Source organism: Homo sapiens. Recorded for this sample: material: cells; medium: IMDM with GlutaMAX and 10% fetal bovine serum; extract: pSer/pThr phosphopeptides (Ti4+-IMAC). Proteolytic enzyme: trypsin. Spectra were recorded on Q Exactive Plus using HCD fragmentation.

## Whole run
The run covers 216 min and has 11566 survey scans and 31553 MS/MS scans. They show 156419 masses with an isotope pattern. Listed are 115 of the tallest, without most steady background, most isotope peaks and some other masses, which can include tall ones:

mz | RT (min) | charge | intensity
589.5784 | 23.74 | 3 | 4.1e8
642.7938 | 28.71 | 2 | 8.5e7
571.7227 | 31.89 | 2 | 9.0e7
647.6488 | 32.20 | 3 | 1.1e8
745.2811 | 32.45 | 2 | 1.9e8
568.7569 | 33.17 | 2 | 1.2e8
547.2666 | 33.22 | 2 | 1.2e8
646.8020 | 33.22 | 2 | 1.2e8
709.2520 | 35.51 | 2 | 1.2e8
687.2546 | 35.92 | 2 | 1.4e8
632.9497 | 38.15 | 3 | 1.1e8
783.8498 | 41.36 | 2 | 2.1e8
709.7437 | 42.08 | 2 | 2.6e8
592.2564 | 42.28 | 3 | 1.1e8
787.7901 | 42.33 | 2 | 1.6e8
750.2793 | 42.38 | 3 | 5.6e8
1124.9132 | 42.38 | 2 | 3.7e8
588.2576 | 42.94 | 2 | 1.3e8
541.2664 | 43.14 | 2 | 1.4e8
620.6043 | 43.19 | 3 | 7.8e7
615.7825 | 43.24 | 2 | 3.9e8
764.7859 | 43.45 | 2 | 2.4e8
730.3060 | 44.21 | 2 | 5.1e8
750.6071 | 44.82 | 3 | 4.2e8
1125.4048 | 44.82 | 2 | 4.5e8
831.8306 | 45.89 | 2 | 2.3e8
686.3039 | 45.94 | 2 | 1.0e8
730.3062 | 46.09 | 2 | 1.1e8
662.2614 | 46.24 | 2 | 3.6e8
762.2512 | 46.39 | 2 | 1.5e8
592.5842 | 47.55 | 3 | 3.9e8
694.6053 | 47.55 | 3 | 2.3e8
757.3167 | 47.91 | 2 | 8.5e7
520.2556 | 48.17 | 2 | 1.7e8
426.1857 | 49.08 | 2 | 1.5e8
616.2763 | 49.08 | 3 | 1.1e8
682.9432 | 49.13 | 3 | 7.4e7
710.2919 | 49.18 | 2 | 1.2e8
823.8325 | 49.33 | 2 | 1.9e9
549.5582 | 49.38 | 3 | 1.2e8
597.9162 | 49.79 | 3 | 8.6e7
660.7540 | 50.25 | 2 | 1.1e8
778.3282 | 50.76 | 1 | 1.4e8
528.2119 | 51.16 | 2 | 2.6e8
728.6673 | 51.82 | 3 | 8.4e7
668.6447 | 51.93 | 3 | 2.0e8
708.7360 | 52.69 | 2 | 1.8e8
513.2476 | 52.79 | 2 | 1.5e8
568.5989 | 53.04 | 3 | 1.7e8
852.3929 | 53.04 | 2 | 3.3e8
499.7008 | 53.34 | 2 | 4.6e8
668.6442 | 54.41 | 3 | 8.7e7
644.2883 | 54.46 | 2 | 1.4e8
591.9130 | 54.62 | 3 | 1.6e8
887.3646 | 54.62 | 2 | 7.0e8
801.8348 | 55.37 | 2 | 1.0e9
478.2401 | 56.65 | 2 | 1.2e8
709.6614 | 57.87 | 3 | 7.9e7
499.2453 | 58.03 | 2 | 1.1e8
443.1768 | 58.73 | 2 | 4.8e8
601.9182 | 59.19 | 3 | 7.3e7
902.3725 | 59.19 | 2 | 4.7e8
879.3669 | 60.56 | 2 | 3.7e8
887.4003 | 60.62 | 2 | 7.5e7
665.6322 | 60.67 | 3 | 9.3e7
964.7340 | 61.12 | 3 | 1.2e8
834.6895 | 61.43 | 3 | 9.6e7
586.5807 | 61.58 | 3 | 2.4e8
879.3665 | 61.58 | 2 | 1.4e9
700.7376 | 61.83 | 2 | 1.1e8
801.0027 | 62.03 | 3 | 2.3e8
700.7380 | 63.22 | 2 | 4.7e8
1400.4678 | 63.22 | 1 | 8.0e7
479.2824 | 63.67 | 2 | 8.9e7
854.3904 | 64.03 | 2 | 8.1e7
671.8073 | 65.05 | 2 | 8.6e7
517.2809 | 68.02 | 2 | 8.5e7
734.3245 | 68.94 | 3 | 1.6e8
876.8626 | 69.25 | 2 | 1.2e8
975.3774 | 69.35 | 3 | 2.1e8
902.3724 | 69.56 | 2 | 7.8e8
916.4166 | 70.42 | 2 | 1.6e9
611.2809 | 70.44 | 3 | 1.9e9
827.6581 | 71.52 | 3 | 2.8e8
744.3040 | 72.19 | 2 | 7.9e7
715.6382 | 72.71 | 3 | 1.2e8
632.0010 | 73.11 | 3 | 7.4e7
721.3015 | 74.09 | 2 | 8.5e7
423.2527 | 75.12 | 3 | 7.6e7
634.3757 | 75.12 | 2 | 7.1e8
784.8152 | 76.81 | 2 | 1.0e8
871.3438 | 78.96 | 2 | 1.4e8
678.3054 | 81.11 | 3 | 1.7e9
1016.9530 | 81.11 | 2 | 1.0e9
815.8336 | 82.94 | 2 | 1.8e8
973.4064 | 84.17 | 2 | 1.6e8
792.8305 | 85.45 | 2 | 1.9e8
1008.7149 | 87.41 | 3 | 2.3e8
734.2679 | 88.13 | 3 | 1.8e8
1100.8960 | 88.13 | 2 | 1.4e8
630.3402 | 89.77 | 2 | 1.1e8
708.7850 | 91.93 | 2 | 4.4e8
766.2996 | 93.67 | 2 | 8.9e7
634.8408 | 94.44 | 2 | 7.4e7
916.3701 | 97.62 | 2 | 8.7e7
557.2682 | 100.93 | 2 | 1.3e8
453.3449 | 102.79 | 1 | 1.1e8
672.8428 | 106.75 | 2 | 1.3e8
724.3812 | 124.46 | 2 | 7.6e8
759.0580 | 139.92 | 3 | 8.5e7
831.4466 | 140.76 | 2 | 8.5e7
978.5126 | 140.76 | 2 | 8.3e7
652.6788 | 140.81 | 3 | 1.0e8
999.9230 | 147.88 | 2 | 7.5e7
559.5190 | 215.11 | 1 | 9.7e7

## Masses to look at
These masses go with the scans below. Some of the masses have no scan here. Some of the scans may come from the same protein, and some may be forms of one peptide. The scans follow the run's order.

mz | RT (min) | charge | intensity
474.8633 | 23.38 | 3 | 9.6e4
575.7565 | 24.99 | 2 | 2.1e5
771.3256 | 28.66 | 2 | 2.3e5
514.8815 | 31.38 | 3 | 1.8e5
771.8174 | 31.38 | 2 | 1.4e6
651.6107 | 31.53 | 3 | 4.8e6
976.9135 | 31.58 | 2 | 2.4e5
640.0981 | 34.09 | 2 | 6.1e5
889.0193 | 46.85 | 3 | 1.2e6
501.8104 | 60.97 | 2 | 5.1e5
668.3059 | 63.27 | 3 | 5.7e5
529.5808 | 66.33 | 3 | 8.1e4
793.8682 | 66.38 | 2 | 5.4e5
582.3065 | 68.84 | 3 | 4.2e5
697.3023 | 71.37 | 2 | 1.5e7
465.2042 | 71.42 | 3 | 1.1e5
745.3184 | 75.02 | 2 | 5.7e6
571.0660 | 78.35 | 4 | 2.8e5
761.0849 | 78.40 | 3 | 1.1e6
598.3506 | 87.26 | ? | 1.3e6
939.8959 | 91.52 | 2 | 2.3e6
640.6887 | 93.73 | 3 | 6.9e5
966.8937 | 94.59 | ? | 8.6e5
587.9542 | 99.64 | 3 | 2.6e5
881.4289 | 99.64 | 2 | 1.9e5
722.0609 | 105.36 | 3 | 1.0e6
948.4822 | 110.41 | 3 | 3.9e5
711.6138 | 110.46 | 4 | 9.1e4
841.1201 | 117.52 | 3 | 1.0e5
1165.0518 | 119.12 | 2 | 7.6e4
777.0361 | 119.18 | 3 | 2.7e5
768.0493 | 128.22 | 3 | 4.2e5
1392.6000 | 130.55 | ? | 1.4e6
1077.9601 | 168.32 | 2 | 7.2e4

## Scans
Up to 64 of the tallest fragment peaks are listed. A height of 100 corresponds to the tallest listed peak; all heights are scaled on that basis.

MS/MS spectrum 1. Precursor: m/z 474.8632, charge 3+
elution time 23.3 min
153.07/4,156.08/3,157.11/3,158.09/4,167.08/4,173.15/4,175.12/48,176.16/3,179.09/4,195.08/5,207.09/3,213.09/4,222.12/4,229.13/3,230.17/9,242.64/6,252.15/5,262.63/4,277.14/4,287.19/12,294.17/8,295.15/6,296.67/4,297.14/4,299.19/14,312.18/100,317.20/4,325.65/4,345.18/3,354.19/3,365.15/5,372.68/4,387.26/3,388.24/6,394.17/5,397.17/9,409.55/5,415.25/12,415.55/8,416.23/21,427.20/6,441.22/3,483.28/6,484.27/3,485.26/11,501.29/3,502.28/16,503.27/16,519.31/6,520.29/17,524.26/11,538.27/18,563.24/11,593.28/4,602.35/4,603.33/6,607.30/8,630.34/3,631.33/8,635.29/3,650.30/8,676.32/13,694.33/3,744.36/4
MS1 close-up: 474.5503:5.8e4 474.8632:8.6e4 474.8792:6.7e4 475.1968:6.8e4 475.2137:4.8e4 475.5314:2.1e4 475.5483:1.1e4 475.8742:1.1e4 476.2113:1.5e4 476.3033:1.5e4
Peptide matches:
1. (tmt)-S(ph)PSHS(ph)PEHR (fairly confident, 95%)
2. (tmt)-SPS(ph)HS(ph)PEHR (doubtful, 5%)
Positional isomers that this scan does not fully resolve.
Assignments (best match):
mz,ion
175.12,y1+
312.18,y2+
441.22,y3+
538.27,y4+
397.17,b1+
157.11,y1-H2O+
158.09,y1-NH3+
294.17,y2-H2O+
295.15,y2-NH3+
607.30,y5-H3PO4+
744.36,y6-H3PO4+
372.68,y6-H3PO4++
483.28,b3-H3PO4+
563.24,b3-H2O+
394.17,b5-H3PO4++
230.17,whole tag

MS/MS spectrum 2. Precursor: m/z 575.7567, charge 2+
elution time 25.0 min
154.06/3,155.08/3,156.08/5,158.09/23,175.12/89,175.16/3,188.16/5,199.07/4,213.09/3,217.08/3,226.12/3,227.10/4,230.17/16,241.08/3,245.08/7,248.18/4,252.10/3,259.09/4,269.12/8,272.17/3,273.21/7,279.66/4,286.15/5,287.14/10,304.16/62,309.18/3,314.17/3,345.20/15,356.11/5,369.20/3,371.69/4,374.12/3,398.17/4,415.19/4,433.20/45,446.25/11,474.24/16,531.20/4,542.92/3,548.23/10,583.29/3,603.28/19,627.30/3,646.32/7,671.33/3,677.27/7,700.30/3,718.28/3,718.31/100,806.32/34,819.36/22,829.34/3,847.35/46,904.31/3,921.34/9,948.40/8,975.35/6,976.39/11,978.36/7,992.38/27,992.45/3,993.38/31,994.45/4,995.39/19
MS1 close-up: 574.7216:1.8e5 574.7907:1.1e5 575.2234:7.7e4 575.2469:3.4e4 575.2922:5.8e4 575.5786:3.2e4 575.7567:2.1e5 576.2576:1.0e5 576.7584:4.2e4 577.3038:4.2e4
Peptide matches:
1. (tmt)-DEEDEER (confident, 99%)
Assignments:
mz,ion
175.12,y1+
304.16,y2+
433.20,y3+
548.23,y4+
677.27,y5+
806.32,y6+
345.20,b1+
474.24,b2+
603.28,b3+
718.31,b4+
847.35,b5+
976.39,b6+
158.09,y1-NH3+
286.15,y2-H2O+
287.14,y2-NH3+
415.19,y3-H2O+
531.20,y4-NH3+
700.30,b4-H2O+
829.34,b5-H2O+
446.25,a2+
819.36,a5+
948.40,a6+
217.08,internal ED-CO
241.08,internal EE-H2O
245.08,internal ED
259.09,internal EE
356.11,internal EED-H2O
374.12,internal EED
230.17,whole tag

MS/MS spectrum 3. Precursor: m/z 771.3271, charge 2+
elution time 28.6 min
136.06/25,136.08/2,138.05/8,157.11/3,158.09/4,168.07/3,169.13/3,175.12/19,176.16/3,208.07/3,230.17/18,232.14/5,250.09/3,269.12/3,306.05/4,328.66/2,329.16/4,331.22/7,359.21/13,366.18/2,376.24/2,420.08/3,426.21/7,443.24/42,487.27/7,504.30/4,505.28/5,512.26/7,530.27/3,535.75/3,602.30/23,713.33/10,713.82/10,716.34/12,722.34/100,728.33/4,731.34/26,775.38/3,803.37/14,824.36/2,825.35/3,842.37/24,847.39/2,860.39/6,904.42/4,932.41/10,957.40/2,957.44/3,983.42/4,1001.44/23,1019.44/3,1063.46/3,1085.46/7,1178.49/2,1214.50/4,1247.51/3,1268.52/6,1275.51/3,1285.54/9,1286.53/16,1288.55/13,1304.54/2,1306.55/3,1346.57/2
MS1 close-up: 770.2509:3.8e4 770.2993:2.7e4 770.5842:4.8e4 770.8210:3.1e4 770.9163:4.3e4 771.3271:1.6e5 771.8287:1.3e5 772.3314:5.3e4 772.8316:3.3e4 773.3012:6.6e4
Peptide matches:
1. (tmt)-EQDNSES(ph)PNGR (confident, 99%)
Assignments:
mz,ion
175.12,y1+
232.14,y2+
443.24,y4+
359.21,b1+
487.27,b2+
602.30,b3+
716.34,b4+
803.37,b5+
932.41,b6+
157.11,y1-H2O+
158.09,y1-NH3+
329.16,y3-NH3+
426.21,y4-NH3+
512.26,y5-H3PO4+
728.33,y7-H3PO4+
842.37,y8-H3PO4+
957.40,y9-H3PO4+
1085.46,y10-H3PO4+
1001.44,b7-H3PO4+
331.22,a1+
775.38,a5+
904.42,a6+
722.34,precursor-H3PO4++
269.12,internal PNG
230.17,whole tag

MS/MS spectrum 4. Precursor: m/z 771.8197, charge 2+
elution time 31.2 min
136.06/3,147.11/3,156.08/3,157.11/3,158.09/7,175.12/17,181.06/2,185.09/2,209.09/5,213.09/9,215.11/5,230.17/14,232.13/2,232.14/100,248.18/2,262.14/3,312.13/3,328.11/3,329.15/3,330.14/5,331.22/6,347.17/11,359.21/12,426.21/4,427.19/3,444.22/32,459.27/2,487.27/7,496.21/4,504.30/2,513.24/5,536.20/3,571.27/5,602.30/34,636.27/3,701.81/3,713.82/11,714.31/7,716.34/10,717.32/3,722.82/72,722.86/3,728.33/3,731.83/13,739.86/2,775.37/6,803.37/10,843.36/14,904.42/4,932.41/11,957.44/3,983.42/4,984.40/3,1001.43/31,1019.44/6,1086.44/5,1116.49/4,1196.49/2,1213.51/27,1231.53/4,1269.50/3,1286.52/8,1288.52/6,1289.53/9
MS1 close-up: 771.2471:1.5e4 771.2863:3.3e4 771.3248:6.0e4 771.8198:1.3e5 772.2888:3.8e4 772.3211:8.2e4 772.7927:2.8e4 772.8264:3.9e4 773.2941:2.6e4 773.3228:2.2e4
Against scan 3, this peptide measures about 0.99 Da heavier. Recurring here: that scan's b1+, b2+, b3+, b4+, b5+, b6+, y1+ and y2+. Moved by the same mass: scan 3's y4+ to 444.22.
Peptide matches:
1. (tmt)-EQDNSES(ph)PN(deam)GR (fairly confident, 90%)
Assignments:
mz,ion
175.12,y1+
232.14,y2+
347.17,y3+
444.22,y4+
359.21,b1+
487.27,b2+
602.30,b3+
716.34,b4+
803.37,b5+
932.41,b6+
157.11,y1-H2O+
158.09,y1-NH3+
215.11,y2-NH3+
329.15,y3-H2O+
330.14,y3-NH3+
426.21,y4-H2O+
427.19,y4-NH3+
513.24,y5-H3PO4+
843.36,y8-H3PO4+
1086.44,y10-H3PO4+
1001.43,b7-H3PO4+
1213.51,b9-H3PO4+
331.22,a1+
459.27,a2+
775.37,a5+
904.42,a6+
722.82,precursor-H3PO4++
185.09,internal PN(deam)-CO
213.09,internal PN(deam)
230.17,whole tag

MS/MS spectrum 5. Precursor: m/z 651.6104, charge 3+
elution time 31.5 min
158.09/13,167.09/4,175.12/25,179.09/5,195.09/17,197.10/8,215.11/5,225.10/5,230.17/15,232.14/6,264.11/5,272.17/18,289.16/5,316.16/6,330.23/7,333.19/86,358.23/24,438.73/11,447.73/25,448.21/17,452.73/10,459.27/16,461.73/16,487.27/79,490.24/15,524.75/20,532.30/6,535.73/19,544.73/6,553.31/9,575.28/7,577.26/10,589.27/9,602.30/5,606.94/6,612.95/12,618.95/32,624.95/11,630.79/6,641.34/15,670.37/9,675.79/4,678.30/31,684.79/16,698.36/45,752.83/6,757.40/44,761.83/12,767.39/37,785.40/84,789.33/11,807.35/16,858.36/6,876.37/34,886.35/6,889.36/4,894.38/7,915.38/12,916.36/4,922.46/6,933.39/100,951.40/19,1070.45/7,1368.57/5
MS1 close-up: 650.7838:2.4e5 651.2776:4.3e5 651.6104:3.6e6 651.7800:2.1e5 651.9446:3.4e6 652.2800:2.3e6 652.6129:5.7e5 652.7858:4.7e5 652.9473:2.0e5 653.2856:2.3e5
Peptide matches:
1. (tmt)-QEPGGSHGS(ph)ETEDTGR (confident, 99%)
Assignments:
mz,ion
175.12,y1+
232.14,y2+
333.19,y3+
448.21,y4+
577.26,y5+
678.30,y6+
807.35,y7+
358.23,b1+
487.27,b2+
641.34,b4+
698.36,b5+
785.40,b6+
922.46,b7+
461.73,b7++
490.24,b8++
158.09,y1-NH3+
215.11,y2-NH3+
316.16,y3-NH3+
789.33,y7-H2O+
876.37,y8-H3PO4+
933.39,y9-H3PO4+
1070.45,y10-H3PO4+
535.73,y10-H3PO4++
1368.57,y14-H3PO4+
684.79,y14-H3PO4++
767.39,b6-H2O+
452.73,b7-H2O++
524.75,b9-H3PO4++
589.27,b10-H3PO4++
761.83,b13-H3PO4++
330.23,a1+
459.27,a2+
670.37,a5+
757.40,a6+
618.95,precursor-H3PO4+++
167.09,internal HG-CO
195.09,internal HG
197.10,internal SH-CO
225.10,internal SH
230.17,whole tag

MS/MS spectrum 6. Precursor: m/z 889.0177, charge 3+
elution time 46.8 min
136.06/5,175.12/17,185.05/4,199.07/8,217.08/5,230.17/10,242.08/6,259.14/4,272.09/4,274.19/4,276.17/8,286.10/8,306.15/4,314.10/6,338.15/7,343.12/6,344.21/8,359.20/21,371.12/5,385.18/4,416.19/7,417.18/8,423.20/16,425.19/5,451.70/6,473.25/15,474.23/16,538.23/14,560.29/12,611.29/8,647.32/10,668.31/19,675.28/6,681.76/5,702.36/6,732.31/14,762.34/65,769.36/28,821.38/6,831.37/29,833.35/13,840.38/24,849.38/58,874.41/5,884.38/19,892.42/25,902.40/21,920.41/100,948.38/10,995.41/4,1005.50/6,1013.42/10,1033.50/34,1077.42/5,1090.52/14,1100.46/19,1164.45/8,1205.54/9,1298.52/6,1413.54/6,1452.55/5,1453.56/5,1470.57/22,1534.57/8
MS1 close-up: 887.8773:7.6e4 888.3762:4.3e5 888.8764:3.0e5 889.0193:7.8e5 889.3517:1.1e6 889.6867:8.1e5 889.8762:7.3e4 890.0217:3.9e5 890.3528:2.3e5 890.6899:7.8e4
Peptide matches:
1. (tmt)-NESSDSALGDS(ph)ESEDTGHDM(ox)TR (fairly confident, 90%)
2. (tmt)-NESSDSALGDSES(ph)EDTGHDM(ox)TR (doubtful, 5%)
Positional isomers that this scan does not fully resolve.
Assignments (best match):
mz,ion
175.12,y1+
276.17,y2+
423.20,y3+
538.23,y4+
675.28,y5+
338.15,y5++
732.31,y6+
833.35,y7+
417.18,y7++
948.38,y8+
1077.42,y9+
1164.45,y10+
344.21,b1+
473.25,b2+
560.29,b3+
647.32,b4+
762.34,b5+
849.38,b6+
920.41,b7+
1033.50,b8+
1090.52,b9+
1205.54,b10+
259.14,y2-NH3+
359.20,y3-CH4SO+
474.23,y4-CH4SO+
611.29,y5-CH4SO+
306.15,y5-CH4SO++
668.31,y6-CH4SO+
769.36,y7-CH4SO+
385.18,y7-CH4SO++
884.38,y8-CH4SO+
1013.42,y9-CH4SO+
1100.46,y10-CH4SO+
681.76,y12-H3PO4++
1534.57,y14-H3PO4+
831.37,b6-H2O+
902.40,b7-H2O+
821.38,a6+
892.42,a7+
1005.50,a8+
199.07,internal ES-H2O
217.08,internal ES
230.17,whole tag

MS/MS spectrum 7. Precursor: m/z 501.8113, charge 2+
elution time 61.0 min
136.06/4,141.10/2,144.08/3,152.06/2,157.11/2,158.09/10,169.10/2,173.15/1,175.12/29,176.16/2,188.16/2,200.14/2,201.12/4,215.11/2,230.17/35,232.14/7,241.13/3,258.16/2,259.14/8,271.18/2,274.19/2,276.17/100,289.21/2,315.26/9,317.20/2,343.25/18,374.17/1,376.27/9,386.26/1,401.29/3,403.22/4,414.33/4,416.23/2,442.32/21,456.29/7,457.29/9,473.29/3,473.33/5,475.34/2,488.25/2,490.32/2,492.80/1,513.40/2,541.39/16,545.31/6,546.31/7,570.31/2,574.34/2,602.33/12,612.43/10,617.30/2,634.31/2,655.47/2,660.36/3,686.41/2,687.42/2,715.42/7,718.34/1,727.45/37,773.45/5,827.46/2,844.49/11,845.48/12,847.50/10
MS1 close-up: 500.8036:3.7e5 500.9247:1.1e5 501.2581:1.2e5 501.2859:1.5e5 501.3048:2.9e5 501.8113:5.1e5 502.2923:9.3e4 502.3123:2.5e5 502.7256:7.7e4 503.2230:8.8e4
Peptide matches:
1. (tmt)-LVVADTR (leaning, 80%)
Assignments:
mz,ion
175.12,y1+
276.17,y2+
660.36,y6+
343.25,b1+
442.32,b2+
541.39,b3+
612.43,b4+
727.45,b5+
157.11,y1-H2O+
158.09,y1-NH3+
258.16,y2-H2O+
259.14,y2-NH3+
374.17,y3-NH3+
315.26,a1+
414.33,a2+
513.40,a3+
492.80,precursor-H2O++
230.17,whole tag

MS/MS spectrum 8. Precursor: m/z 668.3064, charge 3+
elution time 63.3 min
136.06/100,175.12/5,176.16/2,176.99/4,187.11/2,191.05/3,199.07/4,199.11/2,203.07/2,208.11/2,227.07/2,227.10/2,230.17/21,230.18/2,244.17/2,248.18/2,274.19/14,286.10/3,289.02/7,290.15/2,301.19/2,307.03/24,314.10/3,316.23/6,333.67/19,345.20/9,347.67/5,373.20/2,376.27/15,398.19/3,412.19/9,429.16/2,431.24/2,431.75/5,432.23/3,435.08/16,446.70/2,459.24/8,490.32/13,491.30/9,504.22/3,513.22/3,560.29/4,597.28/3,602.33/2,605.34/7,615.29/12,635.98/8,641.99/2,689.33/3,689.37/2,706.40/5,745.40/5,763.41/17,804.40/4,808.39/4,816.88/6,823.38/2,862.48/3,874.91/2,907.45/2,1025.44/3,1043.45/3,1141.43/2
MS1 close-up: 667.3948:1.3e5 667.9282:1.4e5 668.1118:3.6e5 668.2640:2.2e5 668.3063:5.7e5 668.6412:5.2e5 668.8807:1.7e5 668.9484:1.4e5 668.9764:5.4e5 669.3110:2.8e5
Peptide matches:
1. (tmt)-N(deam)GGS(ph)SPESDVGTDNK(tmt) (leaning, 80%)
Assignments:
mz,ion
376.27,y1+
490.32,y2+
605.34,y3+
706.40,y4+
763.41,y5+
862.48,y6+
431.75,y6++
689.33,y11++
345.20,b1+
459.24,b3+
1141.43,b9+
689.37,y4-NH3+
745.40,y5-H2O+
373.20,y5-H2O++
615.29,b5-H3PO4+
1043.45,b9-H3PO4+
431.24,a3+
429.16,internal PESD
230.17,whole tag

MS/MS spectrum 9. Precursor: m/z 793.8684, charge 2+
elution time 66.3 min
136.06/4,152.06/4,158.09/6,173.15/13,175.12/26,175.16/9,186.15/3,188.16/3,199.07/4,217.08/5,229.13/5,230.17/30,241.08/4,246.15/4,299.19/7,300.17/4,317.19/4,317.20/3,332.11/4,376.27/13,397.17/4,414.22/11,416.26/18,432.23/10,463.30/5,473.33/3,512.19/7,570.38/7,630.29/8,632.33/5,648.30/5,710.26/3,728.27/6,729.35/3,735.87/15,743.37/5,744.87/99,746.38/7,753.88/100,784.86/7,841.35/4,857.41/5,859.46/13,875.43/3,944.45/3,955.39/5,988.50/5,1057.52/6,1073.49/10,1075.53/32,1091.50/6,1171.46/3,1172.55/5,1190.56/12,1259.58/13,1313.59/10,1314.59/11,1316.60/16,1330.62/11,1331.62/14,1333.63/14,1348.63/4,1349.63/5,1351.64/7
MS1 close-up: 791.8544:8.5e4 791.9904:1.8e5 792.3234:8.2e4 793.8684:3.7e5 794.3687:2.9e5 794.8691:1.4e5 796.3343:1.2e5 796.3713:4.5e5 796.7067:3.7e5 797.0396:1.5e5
Peptide matches:
1. (tmt)-S(ph)DSELNSEVAAR (confident, 99%)
Assignments:
mz,ion
175.12,y1+
246.15,y2+
317.19,y3+
416.26,y4+
632.33,y6+
746.38,y7+
859.46,y8+
988.50,y9+
1075.53,y10+
1190.56,y11+
397.17,b1+
512.19,b2+
728.27,b4+
841.35,b5+
955.39,b6+
1171.46,b8+
158.09,y1-NH3+
229.13,y2-NH3+
300.17,y3-NH3+
729.35,y7-NH3+
1057.52,y10-H2O+
414.22,b2-H3PO4+
630.29,b4-H3PO4+
710.26,b4-H2O+
743.37,b5-H3PO4+
857.41,b6-H3PO4+
944.45,b7-H3PO4+
1073.49,b8-H3PO4+
1172.55,b9-H3PO4+
744.87,precursor-H3PO4++
784.86,precursor-H2O++
199.07,internal SE-H2O
217.08,internal SE
332.11,internal DSE
230.17,whole tag

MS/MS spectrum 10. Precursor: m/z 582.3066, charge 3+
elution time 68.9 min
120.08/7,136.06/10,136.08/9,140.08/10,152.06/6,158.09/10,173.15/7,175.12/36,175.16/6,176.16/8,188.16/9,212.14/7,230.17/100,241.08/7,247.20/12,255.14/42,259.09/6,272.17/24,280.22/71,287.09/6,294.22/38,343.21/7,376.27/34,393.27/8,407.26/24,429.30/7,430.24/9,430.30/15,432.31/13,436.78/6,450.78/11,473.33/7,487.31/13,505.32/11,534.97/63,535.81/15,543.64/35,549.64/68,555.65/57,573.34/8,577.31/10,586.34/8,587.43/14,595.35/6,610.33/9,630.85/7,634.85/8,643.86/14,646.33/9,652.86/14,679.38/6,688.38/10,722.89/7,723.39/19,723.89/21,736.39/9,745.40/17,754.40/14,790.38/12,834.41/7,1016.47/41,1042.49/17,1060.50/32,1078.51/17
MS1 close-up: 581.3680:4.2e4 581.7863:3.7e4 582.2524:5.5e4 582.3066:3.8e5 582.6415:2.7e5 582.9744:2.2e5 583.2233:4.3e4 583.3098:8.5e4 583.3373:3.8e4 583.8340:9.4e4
Peptide matches:
1. (tmt)-K(tmt)PESTS(ph)FSAPR (fairly confident, 90%)
2. (tmt)-K(tmt)PEST(ph)SFSAPR (doubtful, 10%)
Positional isomers that this scan does not fully resolve.
Assignments (best match):
mz,ion
175.12,y1+
272.17,y2+
343.21,y3+
430.24,y4+
577.31,y5+
587.43,b1+
294.22,b1++
407.26,b3++
450.78,b4++
158.09,y1-NH3+
255.14,y2-NH3+
646.33,y6-H3PO4+
834.41,y8-H3PO4+
1060.50,y10-H3PO4+
535.81,b6-H3PO4++
652.86,b8-H3PO4++
688.38,b9-H3PO4++
549.64,precursor-H3PO4+++
120.08,immonium F
230.17,whole tag

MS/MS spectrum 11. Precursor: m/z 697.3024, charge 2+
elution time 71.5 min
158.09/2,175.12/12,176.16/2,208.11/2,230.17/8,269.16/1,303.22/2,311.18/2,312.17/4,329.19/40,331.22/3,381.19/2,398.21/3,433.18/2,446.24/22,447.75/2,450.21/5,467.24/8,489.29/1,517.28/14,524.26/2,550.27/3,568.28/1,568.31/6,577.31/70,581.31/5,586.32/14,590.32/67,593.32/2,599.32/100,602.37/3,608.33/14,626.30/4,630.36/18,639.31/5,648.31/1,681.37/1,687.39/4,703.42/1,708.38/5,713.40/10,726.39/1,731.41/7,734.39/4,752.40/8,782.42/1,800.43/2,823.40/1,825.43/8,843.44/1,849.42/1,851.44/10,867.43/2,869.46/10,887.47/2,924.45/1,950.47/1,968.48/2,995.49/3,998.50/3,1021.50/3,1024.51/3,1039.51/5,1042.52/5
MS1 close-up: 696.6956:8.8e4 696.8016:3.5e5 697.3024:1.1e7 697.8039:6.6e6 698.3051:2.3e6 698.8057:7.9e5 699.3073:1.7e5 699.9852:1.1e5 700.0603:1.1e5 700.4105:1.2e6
Peptide matches:
1. (tmt)-TDALTS(ph)S(ph)PGR (fairly confident, 90%)
2. (tmt)-TDALT(ph)SS(ph)PGR (doubtful, 10%)
Positional isomers that this scan does not fully resolve.
Assignments (best match):
mz,ion
175.12,y1+
329.19,y3+
331.22,b1+
446.24,b2+
517.28,b3+
630.36,b4+
731.41,b5+
158.09,y1-NH3+
311.18,y3-H2O+
312.17,y3-NH3+
398.21,y4-H3PO4+
713.40,b5-H2O+
800.43,b6-H3PO4+
303.22,a1+
489.29,a3+
602.37,a4+
703.42,a5+
648.31,precursor-H3PO4++
230.17,whole tag

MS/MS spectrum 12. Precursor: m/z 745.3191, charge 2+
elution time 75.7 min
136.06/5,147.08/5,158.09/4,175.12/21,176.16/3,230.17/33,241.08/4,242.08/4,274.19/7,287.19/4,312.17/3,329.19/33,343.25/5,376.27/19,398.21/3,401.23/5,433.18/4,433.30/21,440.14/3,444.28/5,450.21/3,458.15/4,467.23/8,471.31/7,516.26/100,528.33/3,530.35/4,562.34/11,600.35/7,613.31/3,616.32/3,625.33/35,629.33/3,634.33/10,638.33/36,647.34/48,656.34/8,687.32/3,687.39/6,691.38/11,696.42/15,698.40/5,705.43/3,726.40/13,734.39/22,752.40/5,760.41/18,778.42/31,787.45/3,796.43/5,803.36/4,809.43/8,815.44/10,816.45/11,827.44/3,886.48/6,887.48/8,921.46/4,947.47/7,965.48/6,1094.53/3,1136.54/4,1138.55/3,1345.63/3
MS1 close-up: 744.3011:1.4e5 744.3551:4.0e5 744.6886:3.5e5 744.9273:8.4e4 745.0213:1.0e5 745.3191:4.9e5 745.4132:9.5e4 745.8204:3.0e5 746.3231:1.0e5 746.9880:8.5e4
Peptide matches:
1. (tmt)-GNDPLTS(ph)S(ph)PGR (fairly confident, 95%)
Assignments:
mz,ion
175.12,y1+
329.19,y3+
287.19,b1+
401.23,b2+
516.26,b3+
613.31,b4+
726.40,b5+
827.44,b6+
158.09,y1-NH3+
312.17,y3-NH3+
398.21,y4-H3PO4+
809.43,b6-H2O+
698.40,a5+
230.17,whole tag

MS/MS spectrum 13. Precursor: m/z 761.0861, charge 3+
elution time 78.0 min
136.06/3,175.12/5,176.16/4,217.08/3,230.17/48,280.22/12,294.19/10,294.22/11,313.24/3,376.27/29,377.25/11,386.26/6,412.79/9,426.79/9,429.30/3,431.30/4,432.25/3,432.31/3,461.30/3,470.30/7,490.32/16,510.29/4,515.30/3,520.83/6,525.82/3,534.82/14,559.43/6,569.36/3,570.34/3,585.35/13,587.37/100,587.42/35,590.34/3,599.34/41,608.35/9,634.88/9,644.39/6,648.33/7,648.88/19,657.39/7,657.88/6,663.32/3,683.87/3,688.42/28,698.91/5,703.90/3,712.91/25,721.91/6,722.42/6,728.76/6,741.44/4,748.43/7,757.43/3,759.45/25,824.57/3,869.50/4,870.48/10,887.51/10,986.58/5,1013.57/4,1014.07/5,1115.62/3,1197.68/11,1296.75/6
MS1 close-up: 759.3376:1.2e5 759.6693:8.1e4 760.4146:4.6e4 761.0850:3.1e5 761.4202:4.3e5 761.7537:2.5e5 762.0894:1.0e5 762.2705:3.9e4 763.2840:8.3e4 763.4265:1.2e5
Peptide matches:
1. (tmt)-K(tmt)PS(ph)VSEEVQATPNK(tmt) (fairly confident, 90%)
2. (tmt)-K(tmt)PSVS(ph)EEVQATPNK(tmt) (doubtful, 10%)
Positional isomers that this scan does not fully resolve.
Assignments (best match):
mz,ion
376.27,y1+
490.32,y2+
587.37,y3+
294.19,y3++
688.42,y4+
759.45,y5+
887.51,y6+
986.58,y7+
1115.62,y8+
587.42,b1+
294.22,b1++
648.33,b7++
569.36,y3-H2O+
570.34,y3-NH3+
741.44,y5-H2O+
869.50,y6-H2O+
870.48,y6-NH3+
377.25,b3-H3PO4++
426.79,b4-H3PO4++
470.30,b5-H3PO4++
510.29,b5-H2O++
534.82,b6-H3PO4++
1197.68,b7-H3PO4+
599.34,b7-H3PO4++
1296.75,b8-H3PO4+
648.88,b8-H3PO4++
712.91,b9-H3PO4++
748.43,b10-H3PO4++
559.43,a1+
217.08,internal SE
230.17,whole tag

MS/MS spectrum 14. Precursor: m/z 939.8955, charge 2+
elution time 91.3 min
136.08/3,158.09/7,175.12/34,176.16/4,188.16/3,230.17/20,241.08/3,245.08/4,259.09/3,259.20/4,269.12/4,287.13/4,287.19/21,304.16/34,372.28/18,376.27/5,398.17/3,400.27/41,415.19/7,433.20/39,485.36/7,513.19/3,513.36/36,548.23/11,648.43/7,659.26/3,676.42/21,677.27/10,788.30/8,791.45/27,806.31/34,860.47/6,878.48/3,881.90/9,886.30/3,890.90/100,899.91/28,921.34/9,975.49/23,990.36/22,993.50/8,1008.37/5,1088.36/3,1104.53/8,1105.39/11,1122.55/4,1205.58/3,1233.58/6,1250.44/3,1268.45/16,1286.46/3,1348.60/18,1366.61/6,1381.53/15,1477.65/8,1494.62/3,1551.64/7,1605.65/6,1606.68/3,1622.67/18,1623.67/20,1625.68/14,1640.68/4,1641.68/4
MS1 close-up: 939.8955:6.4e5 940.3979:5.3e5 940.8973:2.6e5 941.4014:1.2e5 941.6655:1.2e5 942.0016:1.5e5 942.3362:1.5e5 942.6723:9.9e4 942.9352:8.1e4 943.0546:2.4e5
Compared with scan 2, this peptide measures about 728.28 Da heavier. The peaks in common include scan 2's y1+, y2+, y3+, y4+, y5+ and y6+.
Peptide matches:
1. (tmt)-GLLYDS(ph)DEEDEER (confident, 99%)
Assignments:
mz,ion
175.12,y1+
304.16,y2+
433.20,y3+
548.23,y4+
677.27,y5+
806.31,y6+
921.34,y7+
287.19,b1+
400.27,b2+
513.36,b3+
676.42,b4+
791.45,b5+
158.09,y1-NH3+
287.13,y2-NH3+
415.19,y3-H2O+
659.26,y5-H2O+
788.30,y6-H2O+
990.36,y8-H3PO4+
1105.39,y9-H3PO4+
1268.45,y10-H3PO4+
1381.53,y11-H3PO4+
1494.62,y12-H3PO4+
860.47,b6-H3PO4+
975.49,b7-H3PO4+
1104.53,b8-H3PO4+
1233.58,b9-H3PO4+
1348.60,b10-H3PO4+
1477.65,b11-H3PO4+
1606.68,b12-H3PO4+
259.20,a1+
372.28,a2+
485.36,a3+
648.43,a4+
890.90,precursor-H3PO4++
241.08,internal EE-H2O
245.08,internal DE
259.09,internal EE
136.08,immonium Y
230.17,whole tag

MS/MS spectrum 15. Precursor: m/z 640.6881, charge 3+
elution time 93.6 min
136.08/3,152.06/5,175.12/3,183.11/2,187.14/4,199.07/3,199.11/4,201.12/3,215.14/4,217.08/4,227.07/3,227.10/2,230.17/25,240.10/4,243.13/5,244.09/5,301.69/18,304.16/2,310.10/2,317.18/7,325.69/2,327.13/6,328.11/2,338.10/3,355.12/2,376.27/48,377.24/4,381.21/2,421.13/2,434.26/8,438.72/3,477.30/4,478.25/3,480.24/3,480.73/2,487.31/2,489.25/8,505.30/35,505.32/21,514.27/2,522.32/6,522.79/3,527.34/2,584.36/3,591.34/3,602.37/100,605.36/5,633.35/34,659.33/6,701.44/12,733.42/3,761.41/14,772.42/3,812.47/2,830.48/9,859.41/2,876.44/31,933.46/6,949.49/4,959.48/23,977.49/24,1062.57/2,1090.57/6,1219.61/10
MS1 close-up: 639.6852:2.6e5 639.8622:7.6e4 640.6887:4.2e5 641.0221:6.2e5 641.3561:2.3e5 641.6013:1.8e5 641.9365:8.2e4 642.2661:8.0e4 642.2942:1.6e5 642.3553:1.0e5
Peptide matches:
1. (tmt)-FGAQQDTIEVPEK(tmt) (confident, 99%)
Assignments:
mz,ion
376.27,y1+
505.32,y2+
602.37,y3+
301.69,y3++
701.44,y4+
830.48,y5+
772.42,y12++
377.24,b1+
434.26,b2+
505.30,b3+
633.35,b4+
761.41,b5+
876.44,b6+
977.49,b7+
1090.57,b8+
1219.61,b9+
487.31,y2-H2O+
584.36,y3-H2O+
812.47,y5-H2O+
859.41,b6-NH3+
959.48,b7-H2O+
477.30,a3+
605.36,a4+
733.42,a5+
949.49,a7+
1062.57,a8+
187.14,internal TI-CO
199.07,internal DT-H2O
199.11,internal PE-CO
215.14,internal TI
217.08,internal DT
227.10,internal PE
243.13,internal IE
244.09,internal QD
230.17,whole tag

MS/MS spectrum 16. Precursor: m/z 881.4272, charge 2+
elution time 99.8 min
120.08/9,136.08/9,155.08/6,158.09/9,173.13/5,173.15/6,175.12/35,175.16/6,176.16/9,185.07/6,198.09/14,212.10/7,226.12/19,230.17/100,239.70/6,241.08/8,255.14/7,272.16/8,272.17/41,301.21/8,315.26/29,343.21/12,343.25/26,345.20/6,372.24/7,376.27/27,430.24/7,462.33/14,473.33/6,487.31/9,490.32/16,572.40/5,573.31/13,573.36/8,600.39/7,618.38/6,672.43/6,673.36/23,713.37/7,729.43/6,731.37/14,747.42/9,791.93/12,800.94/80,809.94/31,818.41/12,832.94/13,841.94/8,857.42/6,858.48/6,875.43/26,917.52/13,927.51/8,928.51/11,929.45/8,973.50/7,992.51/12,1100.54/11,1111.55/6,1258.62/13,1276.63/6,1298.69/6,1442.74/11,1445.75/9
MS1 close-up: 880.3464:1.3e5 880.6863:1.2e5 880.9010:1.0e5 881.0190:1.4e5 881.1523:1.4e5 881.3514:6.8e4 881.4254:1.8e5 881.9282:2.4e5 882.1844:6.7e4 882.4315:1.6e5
Peptide matches:
1. (tmt)-IFM(ox)VGES(ph)PQVSSR (fairly confident, 85%)
Assignments:
mz,ion
175.12,y1+
673.36,y6+
343.25,b1+
490.32,b2+
158.09,y1-NH3+
430.24,y4-H2O+
573.36,b3-CH4SO+
672.43,b4-CH4SO+
315.26,a1+
462.33,a2+
120.08,immonium F
230.17,whole tag

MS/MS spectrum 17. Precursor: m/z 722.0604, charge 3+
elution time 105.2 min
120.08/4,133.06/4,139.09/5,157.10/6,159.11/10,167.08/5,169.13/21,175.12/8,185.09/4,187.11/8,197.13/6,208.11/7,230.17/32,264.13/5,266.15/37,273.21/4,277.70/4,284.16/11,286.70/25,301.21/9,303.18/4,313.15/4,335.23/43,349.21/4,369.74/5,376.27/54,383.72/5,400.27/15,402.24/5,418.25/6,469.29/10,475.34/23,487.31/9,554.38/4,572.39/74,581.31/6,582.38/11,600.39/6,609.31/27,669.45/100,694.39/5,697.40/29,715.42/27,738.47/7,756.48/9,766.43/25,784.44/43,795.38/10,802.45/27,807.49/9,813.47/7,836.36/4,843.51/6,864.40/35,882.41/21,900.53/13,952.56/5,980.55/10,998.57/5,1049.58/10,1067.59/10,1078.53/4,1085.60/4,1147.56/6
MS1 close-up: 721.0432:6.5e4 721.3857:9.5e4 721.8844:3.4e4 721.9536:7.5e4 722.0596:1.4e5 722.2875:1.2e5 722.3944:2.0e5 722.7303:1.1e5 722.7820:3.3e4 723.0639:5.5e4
Peptide matches:
1. (tmt)-AVSLDS(ph)PVSVGSSPPVK(tmt) (leaning, 70%)
2. (tmt)-AVS(ph)LDSPVSVGSSPPVK(tmt) (doubtful, 30%)
Positional isomers that this scan does not fully resolve.
Assignments (best match):
mz,ion
376.27,y1+
475.34,y2+
572.39,y3+
286.70,y3++
669.45,y4+
335.23,y4++
756.48,y5+
843.51,y6+
900.53,y7+
301.21,b1+
400.27,b2+
487.31,b3+
600.39,b4+
715.42,b5+
882.41,b6+
1078.53,b8+
554.38,y3-H2O+
738.47,y5-H2O+
369.74,y5-H2O++
469.29,b3-H2O+
582.38,b4-H2O+
697.40,b5-H2O+
784.44,b6-H3PO4+
864.40,b6-H2O+
980.55,b8-H3PO4+
1067.59,b9-H3PO4+
1147.56,b9-H2O+
273.21,a1+
157.10,internal VG
159.11,internal VS-CO
167.08,internal SP-H2O
169.13,internal PV-CO
185.09,internal SP
187.11,internal VS
197.13,internal PV
266.15,internal PVS-H2O
284.16,internal PVS
230.17,whole tag

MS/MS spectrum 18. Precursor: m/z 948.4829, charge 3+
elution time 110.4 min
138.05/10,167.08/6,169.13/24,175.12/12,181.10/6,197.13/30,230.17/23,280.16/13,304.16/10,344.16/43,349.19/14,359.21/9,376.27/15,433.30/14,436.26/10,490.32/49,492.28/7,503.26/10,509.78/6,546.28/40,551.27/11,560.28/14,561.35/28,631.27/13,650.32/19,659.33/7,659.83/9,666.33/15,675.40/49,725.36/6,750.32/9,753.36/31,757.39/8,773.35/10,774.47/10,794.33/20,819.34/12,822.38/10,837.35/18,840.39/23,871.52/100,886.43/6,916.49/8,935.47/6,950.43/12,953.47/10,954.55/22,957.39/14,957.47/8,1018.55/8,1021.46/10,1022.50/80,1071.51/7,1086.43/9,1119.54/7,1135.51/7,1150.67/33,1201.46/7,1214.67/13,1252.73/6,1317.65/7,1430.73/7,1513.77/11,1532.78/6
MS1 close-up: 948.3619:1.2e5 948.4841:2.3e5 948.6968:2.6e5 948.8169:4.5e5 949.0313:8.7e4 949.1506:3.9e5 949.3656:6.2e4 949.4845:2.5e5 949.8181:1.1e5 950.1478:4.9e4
Peptide matches:
1. (tmt)-EGSYSSLS(ph)PPTLTPVM(ox)PVNAGGK(tmt) (confident, 99%)
Assignments:
mz,ion
376.27,y1+
433.30,y2+
490.32,y3+
561.35,y4+
675.40,y5+
774.47,y6+
871.52,y7+
436.26,y7++
1018.55,y8+
509.78,y8++
1214.67,y10+
359.21,b1+
503.26,b3+
666.33,b4+
753.36,b5+
840.39,b6+
953.47,b7+
954.55,y8-CH4SO+
1150.67,y10-CH4SO+
822.38,b6-H2O+
935.47,b7-H2O+
1022.50,b8-H3PO4+
1119.54,b9-H3PO4+
1317.65,b11-H3PO4+
1430.73,b12-H3PO4+
725.36,a5+
169.13,internal PV-CO
197.13,internal PV
344.16,internal PVM(ox)
230.17,whole tag

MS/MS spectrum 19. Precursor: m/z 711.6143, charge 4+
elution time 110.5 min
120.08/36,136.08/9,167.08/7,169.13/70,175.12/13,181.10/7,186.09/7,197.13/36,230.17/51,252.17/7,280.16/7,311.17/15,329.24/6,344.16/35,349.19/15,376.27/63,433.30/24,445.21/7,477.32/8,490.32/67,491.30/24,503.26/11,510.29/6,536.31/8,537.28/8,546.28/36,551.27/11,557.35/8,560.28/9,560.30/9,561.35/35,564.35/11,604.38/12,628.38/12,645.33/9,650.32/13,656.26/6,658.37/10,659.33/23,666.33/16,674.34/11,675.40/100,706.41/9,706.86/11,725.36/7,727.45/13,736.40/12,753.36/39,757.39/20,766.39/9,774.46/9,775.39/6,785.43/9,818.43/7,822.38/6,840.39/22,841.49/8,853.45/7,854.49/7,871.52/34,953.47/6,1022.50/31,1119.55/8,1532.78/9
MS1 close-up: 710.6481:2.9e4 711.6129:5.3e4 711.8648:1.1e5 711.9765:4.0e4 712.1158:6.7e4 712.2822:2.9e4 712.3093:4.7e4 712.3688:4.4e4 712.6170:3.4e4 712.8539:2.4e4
Same neutral mass as scan 18, at another charge and at about the same time. Recurring here: scan 18's b7+, y1+, y2+, y3+, y4+, y5+, y6+ and y7+.
Peptide matches:
1. (tmt)-EGSYSSLS(ph)PPTLTPVM(ox)PVNAGGK(tmt) (fairly confident, 95%)
Assignments:
mz,ion
376.27,y1+
433.30,y2+
490.32,y3+
561.35,y4+
675.40,y5+
774.46,y6+
871.52,y7+
503.26,b3+
666.33,b4+
753.36,b5+
840.39,b6+
953.47,b7+
854.49,y7-NH3+
822.38,b6-H2O+
1022.50,b8-H3PO4+
1119.55,b9-H3PO4+
725.36,a5+
169.13,internal PV-CO
186.09,internal NA
197.13,internal PV
311.17,internal PVN
344.16,internal PVM(ox)
445.21,internal TPVM(ox)
510.29,internal PPTLT
136.08,immonium Y
230.17,whole tag

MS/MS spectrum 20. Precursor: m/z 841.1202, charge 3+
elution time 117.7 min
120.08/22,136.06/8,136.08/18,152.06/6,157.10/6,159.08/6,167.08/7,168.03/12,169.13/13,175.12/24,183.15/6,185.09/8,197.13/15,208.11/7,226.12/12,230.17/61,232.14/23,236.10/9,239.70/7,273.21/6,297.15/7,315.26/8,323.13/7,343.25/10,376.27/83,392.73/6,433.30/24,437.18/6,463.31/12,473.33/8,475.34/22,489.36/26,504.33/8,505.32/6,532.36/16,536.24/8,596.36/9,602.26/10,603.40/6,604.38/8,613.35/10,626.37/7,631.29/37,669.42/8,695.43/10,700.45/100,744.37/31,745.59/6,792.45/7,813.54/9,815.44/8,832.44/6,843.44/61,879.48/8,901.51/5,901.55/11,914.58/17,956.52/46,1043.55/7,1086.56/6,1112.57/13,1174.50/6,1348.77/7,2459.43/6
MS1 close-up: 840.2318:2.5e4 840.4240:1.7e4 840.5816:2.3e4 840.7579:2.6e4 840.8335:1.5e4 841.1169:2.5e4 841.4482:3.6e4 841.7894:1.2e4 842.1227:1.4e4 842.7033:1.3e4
Peptide matches:
1. (tmt)-DNGDLVLSS(ph)PSNVTLPQVK(tmt) (leaning, 75%)
2. (tmt)-DNGDLVLSSPS(ph)NVTLPQVK(tmt) (doubtful, 10%)
Positional isomers that this scan does not fully resolve.
Assignments (best match):
mz,ion
376.27,y1+
475.34,y2+
603.40,y3+
700.45,y4+
813.54,y5+
914.58,y6+
631.29,b4+
744.37,b5+
843.44,b6+
956.52,b7+
1043.55,b8+
1112.57,b9-H3PO4+
815.44,a6+
157.10,internal PS-CO
167.08,internal PS-H2O
185.09,internal PS
226.12,internal PQ
230.17,whole tag

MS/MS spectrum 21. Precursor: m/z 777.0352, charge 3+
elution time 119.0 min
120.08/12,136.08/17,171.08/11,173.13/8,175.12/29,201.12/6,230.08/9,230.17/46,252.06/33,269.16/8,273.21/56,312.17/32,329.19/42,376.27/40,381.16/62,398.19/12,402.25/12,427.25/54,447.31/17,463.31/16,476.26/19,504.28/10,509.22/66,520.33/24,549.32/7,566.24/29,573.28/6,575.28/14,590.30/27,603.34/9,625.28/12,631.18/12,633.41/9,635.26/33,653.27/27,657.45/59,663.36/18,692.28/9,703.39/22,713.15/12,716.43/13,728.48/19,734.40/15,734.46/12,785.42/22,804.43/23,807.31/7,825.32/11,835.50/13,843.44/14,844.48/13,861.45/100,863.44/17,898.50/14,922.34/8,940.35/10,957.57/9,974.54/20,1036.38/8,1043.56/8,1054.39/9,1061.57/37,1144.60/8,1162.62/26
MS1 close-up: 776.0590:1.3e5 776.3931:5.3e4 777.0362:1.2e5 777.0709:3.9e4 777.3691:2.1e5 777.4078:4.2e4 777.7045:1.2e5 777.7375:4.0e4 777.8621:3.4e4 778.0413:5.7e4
Peptide matches:
1. (tmt)-C(triox)QGSGDDNLTSLGTLNFPGR (fairly confident, 90%)
Assignments:
mz,ion
175.12,y1+
329.19,y3+
476.26,y4+
590.30,y5+
703.39,y6+
804.43,y7+
861.45,y8+
974.54,y9+
1061.57,y10+
1162.62,y11+
381.16,b1+
509.22,b2+
566.24,b3+
653.27,b4+
825.32,b6+
940.35,b7+
1054.39,b8+
312.17,y3-NH3+
573.28,y5-NH3+
843.44,y8-H2O+
1043.56,y10-H2O+
1144.60,y11-H2O+
635.26,b4-H2O+
692.28,b5-H2O+
807.31,b6-H2O+
922.34,b7-H2O+
1036.38,b8-H2O+
625.28,a4+
173.13,internal SL-CO
201.12,internal SL
230.08,internal DN
120.08,immonium F
230.17,whole tag

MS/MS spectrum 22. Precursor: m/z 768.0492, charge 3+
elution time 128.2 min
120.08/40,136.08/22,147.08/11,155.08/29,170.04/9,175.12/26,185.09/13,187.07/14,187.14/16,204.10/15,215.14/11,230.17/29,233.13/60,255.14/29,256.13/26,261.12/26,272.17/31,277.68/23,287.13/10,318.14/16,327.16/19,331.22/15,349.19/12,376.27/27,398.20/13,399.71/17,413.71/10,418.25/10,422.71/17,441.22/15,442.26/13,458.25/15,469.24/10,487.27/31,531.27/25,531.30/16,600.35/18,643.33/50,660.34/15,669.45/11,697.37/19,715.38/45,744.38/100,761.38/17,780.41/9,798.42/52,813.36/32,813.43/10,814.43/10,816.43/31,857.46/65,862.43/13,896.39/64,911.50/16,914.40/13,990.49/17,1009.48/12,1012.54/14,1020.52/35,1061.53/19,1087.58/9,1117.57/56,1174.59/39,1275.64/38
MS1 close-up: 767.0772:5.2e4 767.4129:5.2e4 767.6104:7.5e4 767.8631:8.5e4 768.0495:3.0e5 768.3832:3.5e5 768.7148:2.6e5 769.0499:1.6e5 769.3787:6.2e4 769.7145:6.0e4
Peptide matches:
1. (tmt)-TSS(ph)LDTITGPYLTGQWPR (fairly confident, 95%)
Assignments:
mz,ion
175.12,y1+
272.17,y2+
458.25,y3+
643.33,y5+
744.38,y6+
857.46,y7+
1020.52,y8+
1117.57,y9+
1174.59,y10+
1275.64,y11+
331.22,b1+
418.25,b2+
813.36,b5+
914.40,b6+
255.14,y2-NH3+
441.22,y3-NH3+
487.27,b3-H3PO4+
600.35,b4-H3PO4+
715.38,b5-H3PO4+
816.43,b6-H3PO4+
896.39,b6-H2O+
1009.48,b7-H2O+
1087.58,b9-H3PO4+
155.08,internal GP
187.14,internal TI-CO
215.14,internal TI
233.13,internal PY-CO
256.13,internal TGP
261.12,internal PY
287.13,internal TGQ
318.14,internal GPY
660.34,internal PYLTGQ
136.08,immonium Y
230.17,whole tag

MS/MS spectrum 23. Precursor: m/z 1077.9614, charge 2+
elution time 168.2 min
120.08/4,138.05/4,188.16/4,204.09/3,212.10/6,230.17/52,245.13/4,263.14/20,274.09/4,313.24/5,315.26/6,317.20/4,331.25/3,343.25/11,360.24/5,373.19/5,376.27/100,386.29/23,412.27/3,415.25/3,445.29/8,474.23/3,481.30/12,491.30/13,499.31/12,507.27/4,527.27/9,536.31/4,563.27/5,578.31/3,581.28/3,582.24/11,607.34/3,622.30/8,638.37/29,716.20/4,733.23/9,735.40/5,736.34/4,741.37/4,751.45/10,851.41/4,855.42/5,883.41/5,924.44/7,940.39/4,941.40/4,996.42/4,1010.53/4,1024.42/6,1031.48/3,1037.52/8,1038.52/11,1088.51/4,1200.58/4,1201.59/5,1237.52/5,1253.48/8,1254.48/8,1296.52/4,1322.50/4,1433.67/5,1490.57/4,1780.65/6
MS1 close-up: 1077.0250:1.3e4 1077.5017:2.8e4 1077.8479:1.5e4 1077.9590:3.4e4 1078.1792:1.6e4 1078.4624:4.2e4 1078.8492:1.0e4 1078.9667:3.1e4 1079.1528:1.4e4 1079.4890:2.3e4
Peptide matches: no confident match

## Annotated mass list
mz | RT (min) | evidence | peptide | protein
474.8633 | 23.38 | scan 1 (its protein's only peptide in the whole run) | (tmt)-S(ph)PSHS(ph)PEHR (site uncertain) | CEP135 (or a close relative) (rests on one peptide)
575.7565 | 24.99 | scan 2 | (tmt)-DEEDEER | MCM2 (or a close relative)
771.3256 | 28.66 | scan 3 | (tmt)-EQDNSES(ph)PNGR | JMJD1C
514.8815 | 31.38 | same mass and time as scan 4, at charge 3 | (tmt)-EQDNSES(ph)PN(deam)GR | JMJD1C
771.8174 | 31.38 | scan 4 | (tmt)-EQDNSES(ph)PN(deam)GR | JMJD1C
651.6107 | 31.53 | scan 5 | (tmt)-QEPGGSHGS(ph)ETEDTGR | GPATCH8
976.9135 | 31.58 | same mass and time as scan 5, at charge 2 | (tmt)-QEPGGSHGS(ph)ETEDTGR | GPATCH8
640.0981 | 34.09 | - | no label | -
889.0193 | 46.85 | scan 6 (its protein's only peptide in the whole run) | (tmt)-NESSDSALGDS(ph)ESEDTGHDM(ox)TR (site uncertain) | FNIP1 (rests on one peptide)
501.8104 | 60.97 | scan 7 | (tmt)-LVVADTR (uncertain) | UBA1, if the peptide is right
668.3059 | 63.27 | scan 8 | (tmt)-N(deam)GGS(ph)SPESDVGTDNK(tmt) (uncertain) | JMJD1C, if the peptide is right
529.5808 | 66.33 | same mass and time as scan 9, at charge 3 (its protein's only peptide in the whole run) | (tmt)-S(ph)DSELNSEVAAR | CYBRD1 (rests on one peptide)
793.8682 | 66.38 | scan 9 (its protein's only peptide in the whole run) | (tmt)-S(ph)DSELNSEVAAR | CYBRD1 (rests on one peptide)
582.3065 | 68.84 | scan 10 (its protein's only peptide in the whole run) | (tmt)-K(tmt)PESTS(ph)FSAPR (site uncertain) | HAUS8 (rests on one peptide)
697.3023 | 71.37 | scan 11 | (tmt)-TDALTS(ph)S(ph)PGR (site uncertain) | MCM2
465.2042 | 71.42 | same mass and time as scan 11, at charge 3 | (tmt)-TDALTS(ph)S(ph)PGR (site uncertain) | MCM2
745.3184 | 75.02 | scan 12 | (tmt)-GNDPLTS(ph)S(ph)PGR | MCM2
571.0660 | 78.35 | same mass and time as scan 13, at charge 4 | (tmt)-K(tmt)PS(ph)VSEEVQATPNK(tmt) (site uncertain) | GPATCH8
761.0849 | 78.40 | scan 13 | (tmt)-K(tmt)PS(ph)VSEEVQATPNK(tmt) (site uncertain) | GPATCH8
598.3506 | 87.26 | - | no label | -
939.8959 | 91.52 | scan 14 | (tmt)-GLLYDS(ph)DEEDEER | MCM2
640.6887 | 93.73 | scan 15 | (tmt)-FGAQQDTIEVPEK(tmt) | MCM2
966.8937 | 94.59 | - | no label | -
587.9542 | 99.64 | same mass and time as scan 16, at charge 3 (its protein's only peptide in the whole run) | (tmt)-IFM(ox)VGES(ph)PQVSSR | HELB (rests on one peptide)
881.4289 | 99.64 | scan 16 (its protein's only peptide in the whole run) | (tmt)-IFM(ox)VGES(ph)PQVSSR | HELB (rests on one peptide)
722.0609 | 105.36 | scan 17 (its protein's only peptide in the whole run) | (tmt)-AVSLDS(ph)PVSVGSSPPVK(tmt) (site uncertain) | NCOA3 (rests on one peptide)
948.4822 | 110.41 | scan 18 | (tmt)-EGSYSSLS(ph)PPTLTPVM(ox)PVNAGGK(tmt) | JMJD1C
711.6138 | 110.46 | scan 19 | (tmt)-EGSYSSLS(ph)PPTLTPVM(ox)PVNAGGK(tmt) | JMJD1C
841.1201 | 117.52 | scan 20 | (tmt)-DNGDLVLSS(ph)PSNVTLPQVK(tmt) (site uncertain) | NR3C1
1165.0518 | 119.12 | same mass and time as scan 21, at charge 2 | (tmt)-C(triox)QGSGDDNLTSLGTLNFPGR | NR3C1
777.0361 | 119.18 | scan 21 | (tmt)-C(triox)QGSGDDNLTSLGTLNFPGR | NR3C1
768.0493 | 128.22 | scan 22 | (tmt)-TSS(ph)LDTITGPYLTGQWPR | GLCCI1
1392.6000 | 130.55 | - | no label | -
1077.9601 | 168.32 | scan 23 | no label | -

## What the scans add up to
- Scans 2, 11, 12, 14 and 15: 5 peptides of DNA replication licensing factor MCM2 (MCM2, P49736). These scans cover residues 20-30, 35-44, 134-146 and 851-863 of its 904 residues. 1 of the peptides could also come from a close relative.
- Scans 3, 4, 18 and 19: 2 peptides of Probable JmjC domain-containing histone demethylation protein 2C (JMJD1C, Q15652). These scans cover residues 1221-1243 and 2041-2051 of its 2540 residues. Scan 8 may belong here too.
- Scans 5 and 13: 2 peptides of G patch domain-containing protein 8 (GPATCH8, Q9UKJ3). These scans cover residues 645-660 and 1105-1118 of its 1502 residues.
- Scans 20 and 21: 2 peptides of Glucocorticoid receptor (NR3C1, P04150). These scans cover residues 259-277 and 367-386 of its 777 residues.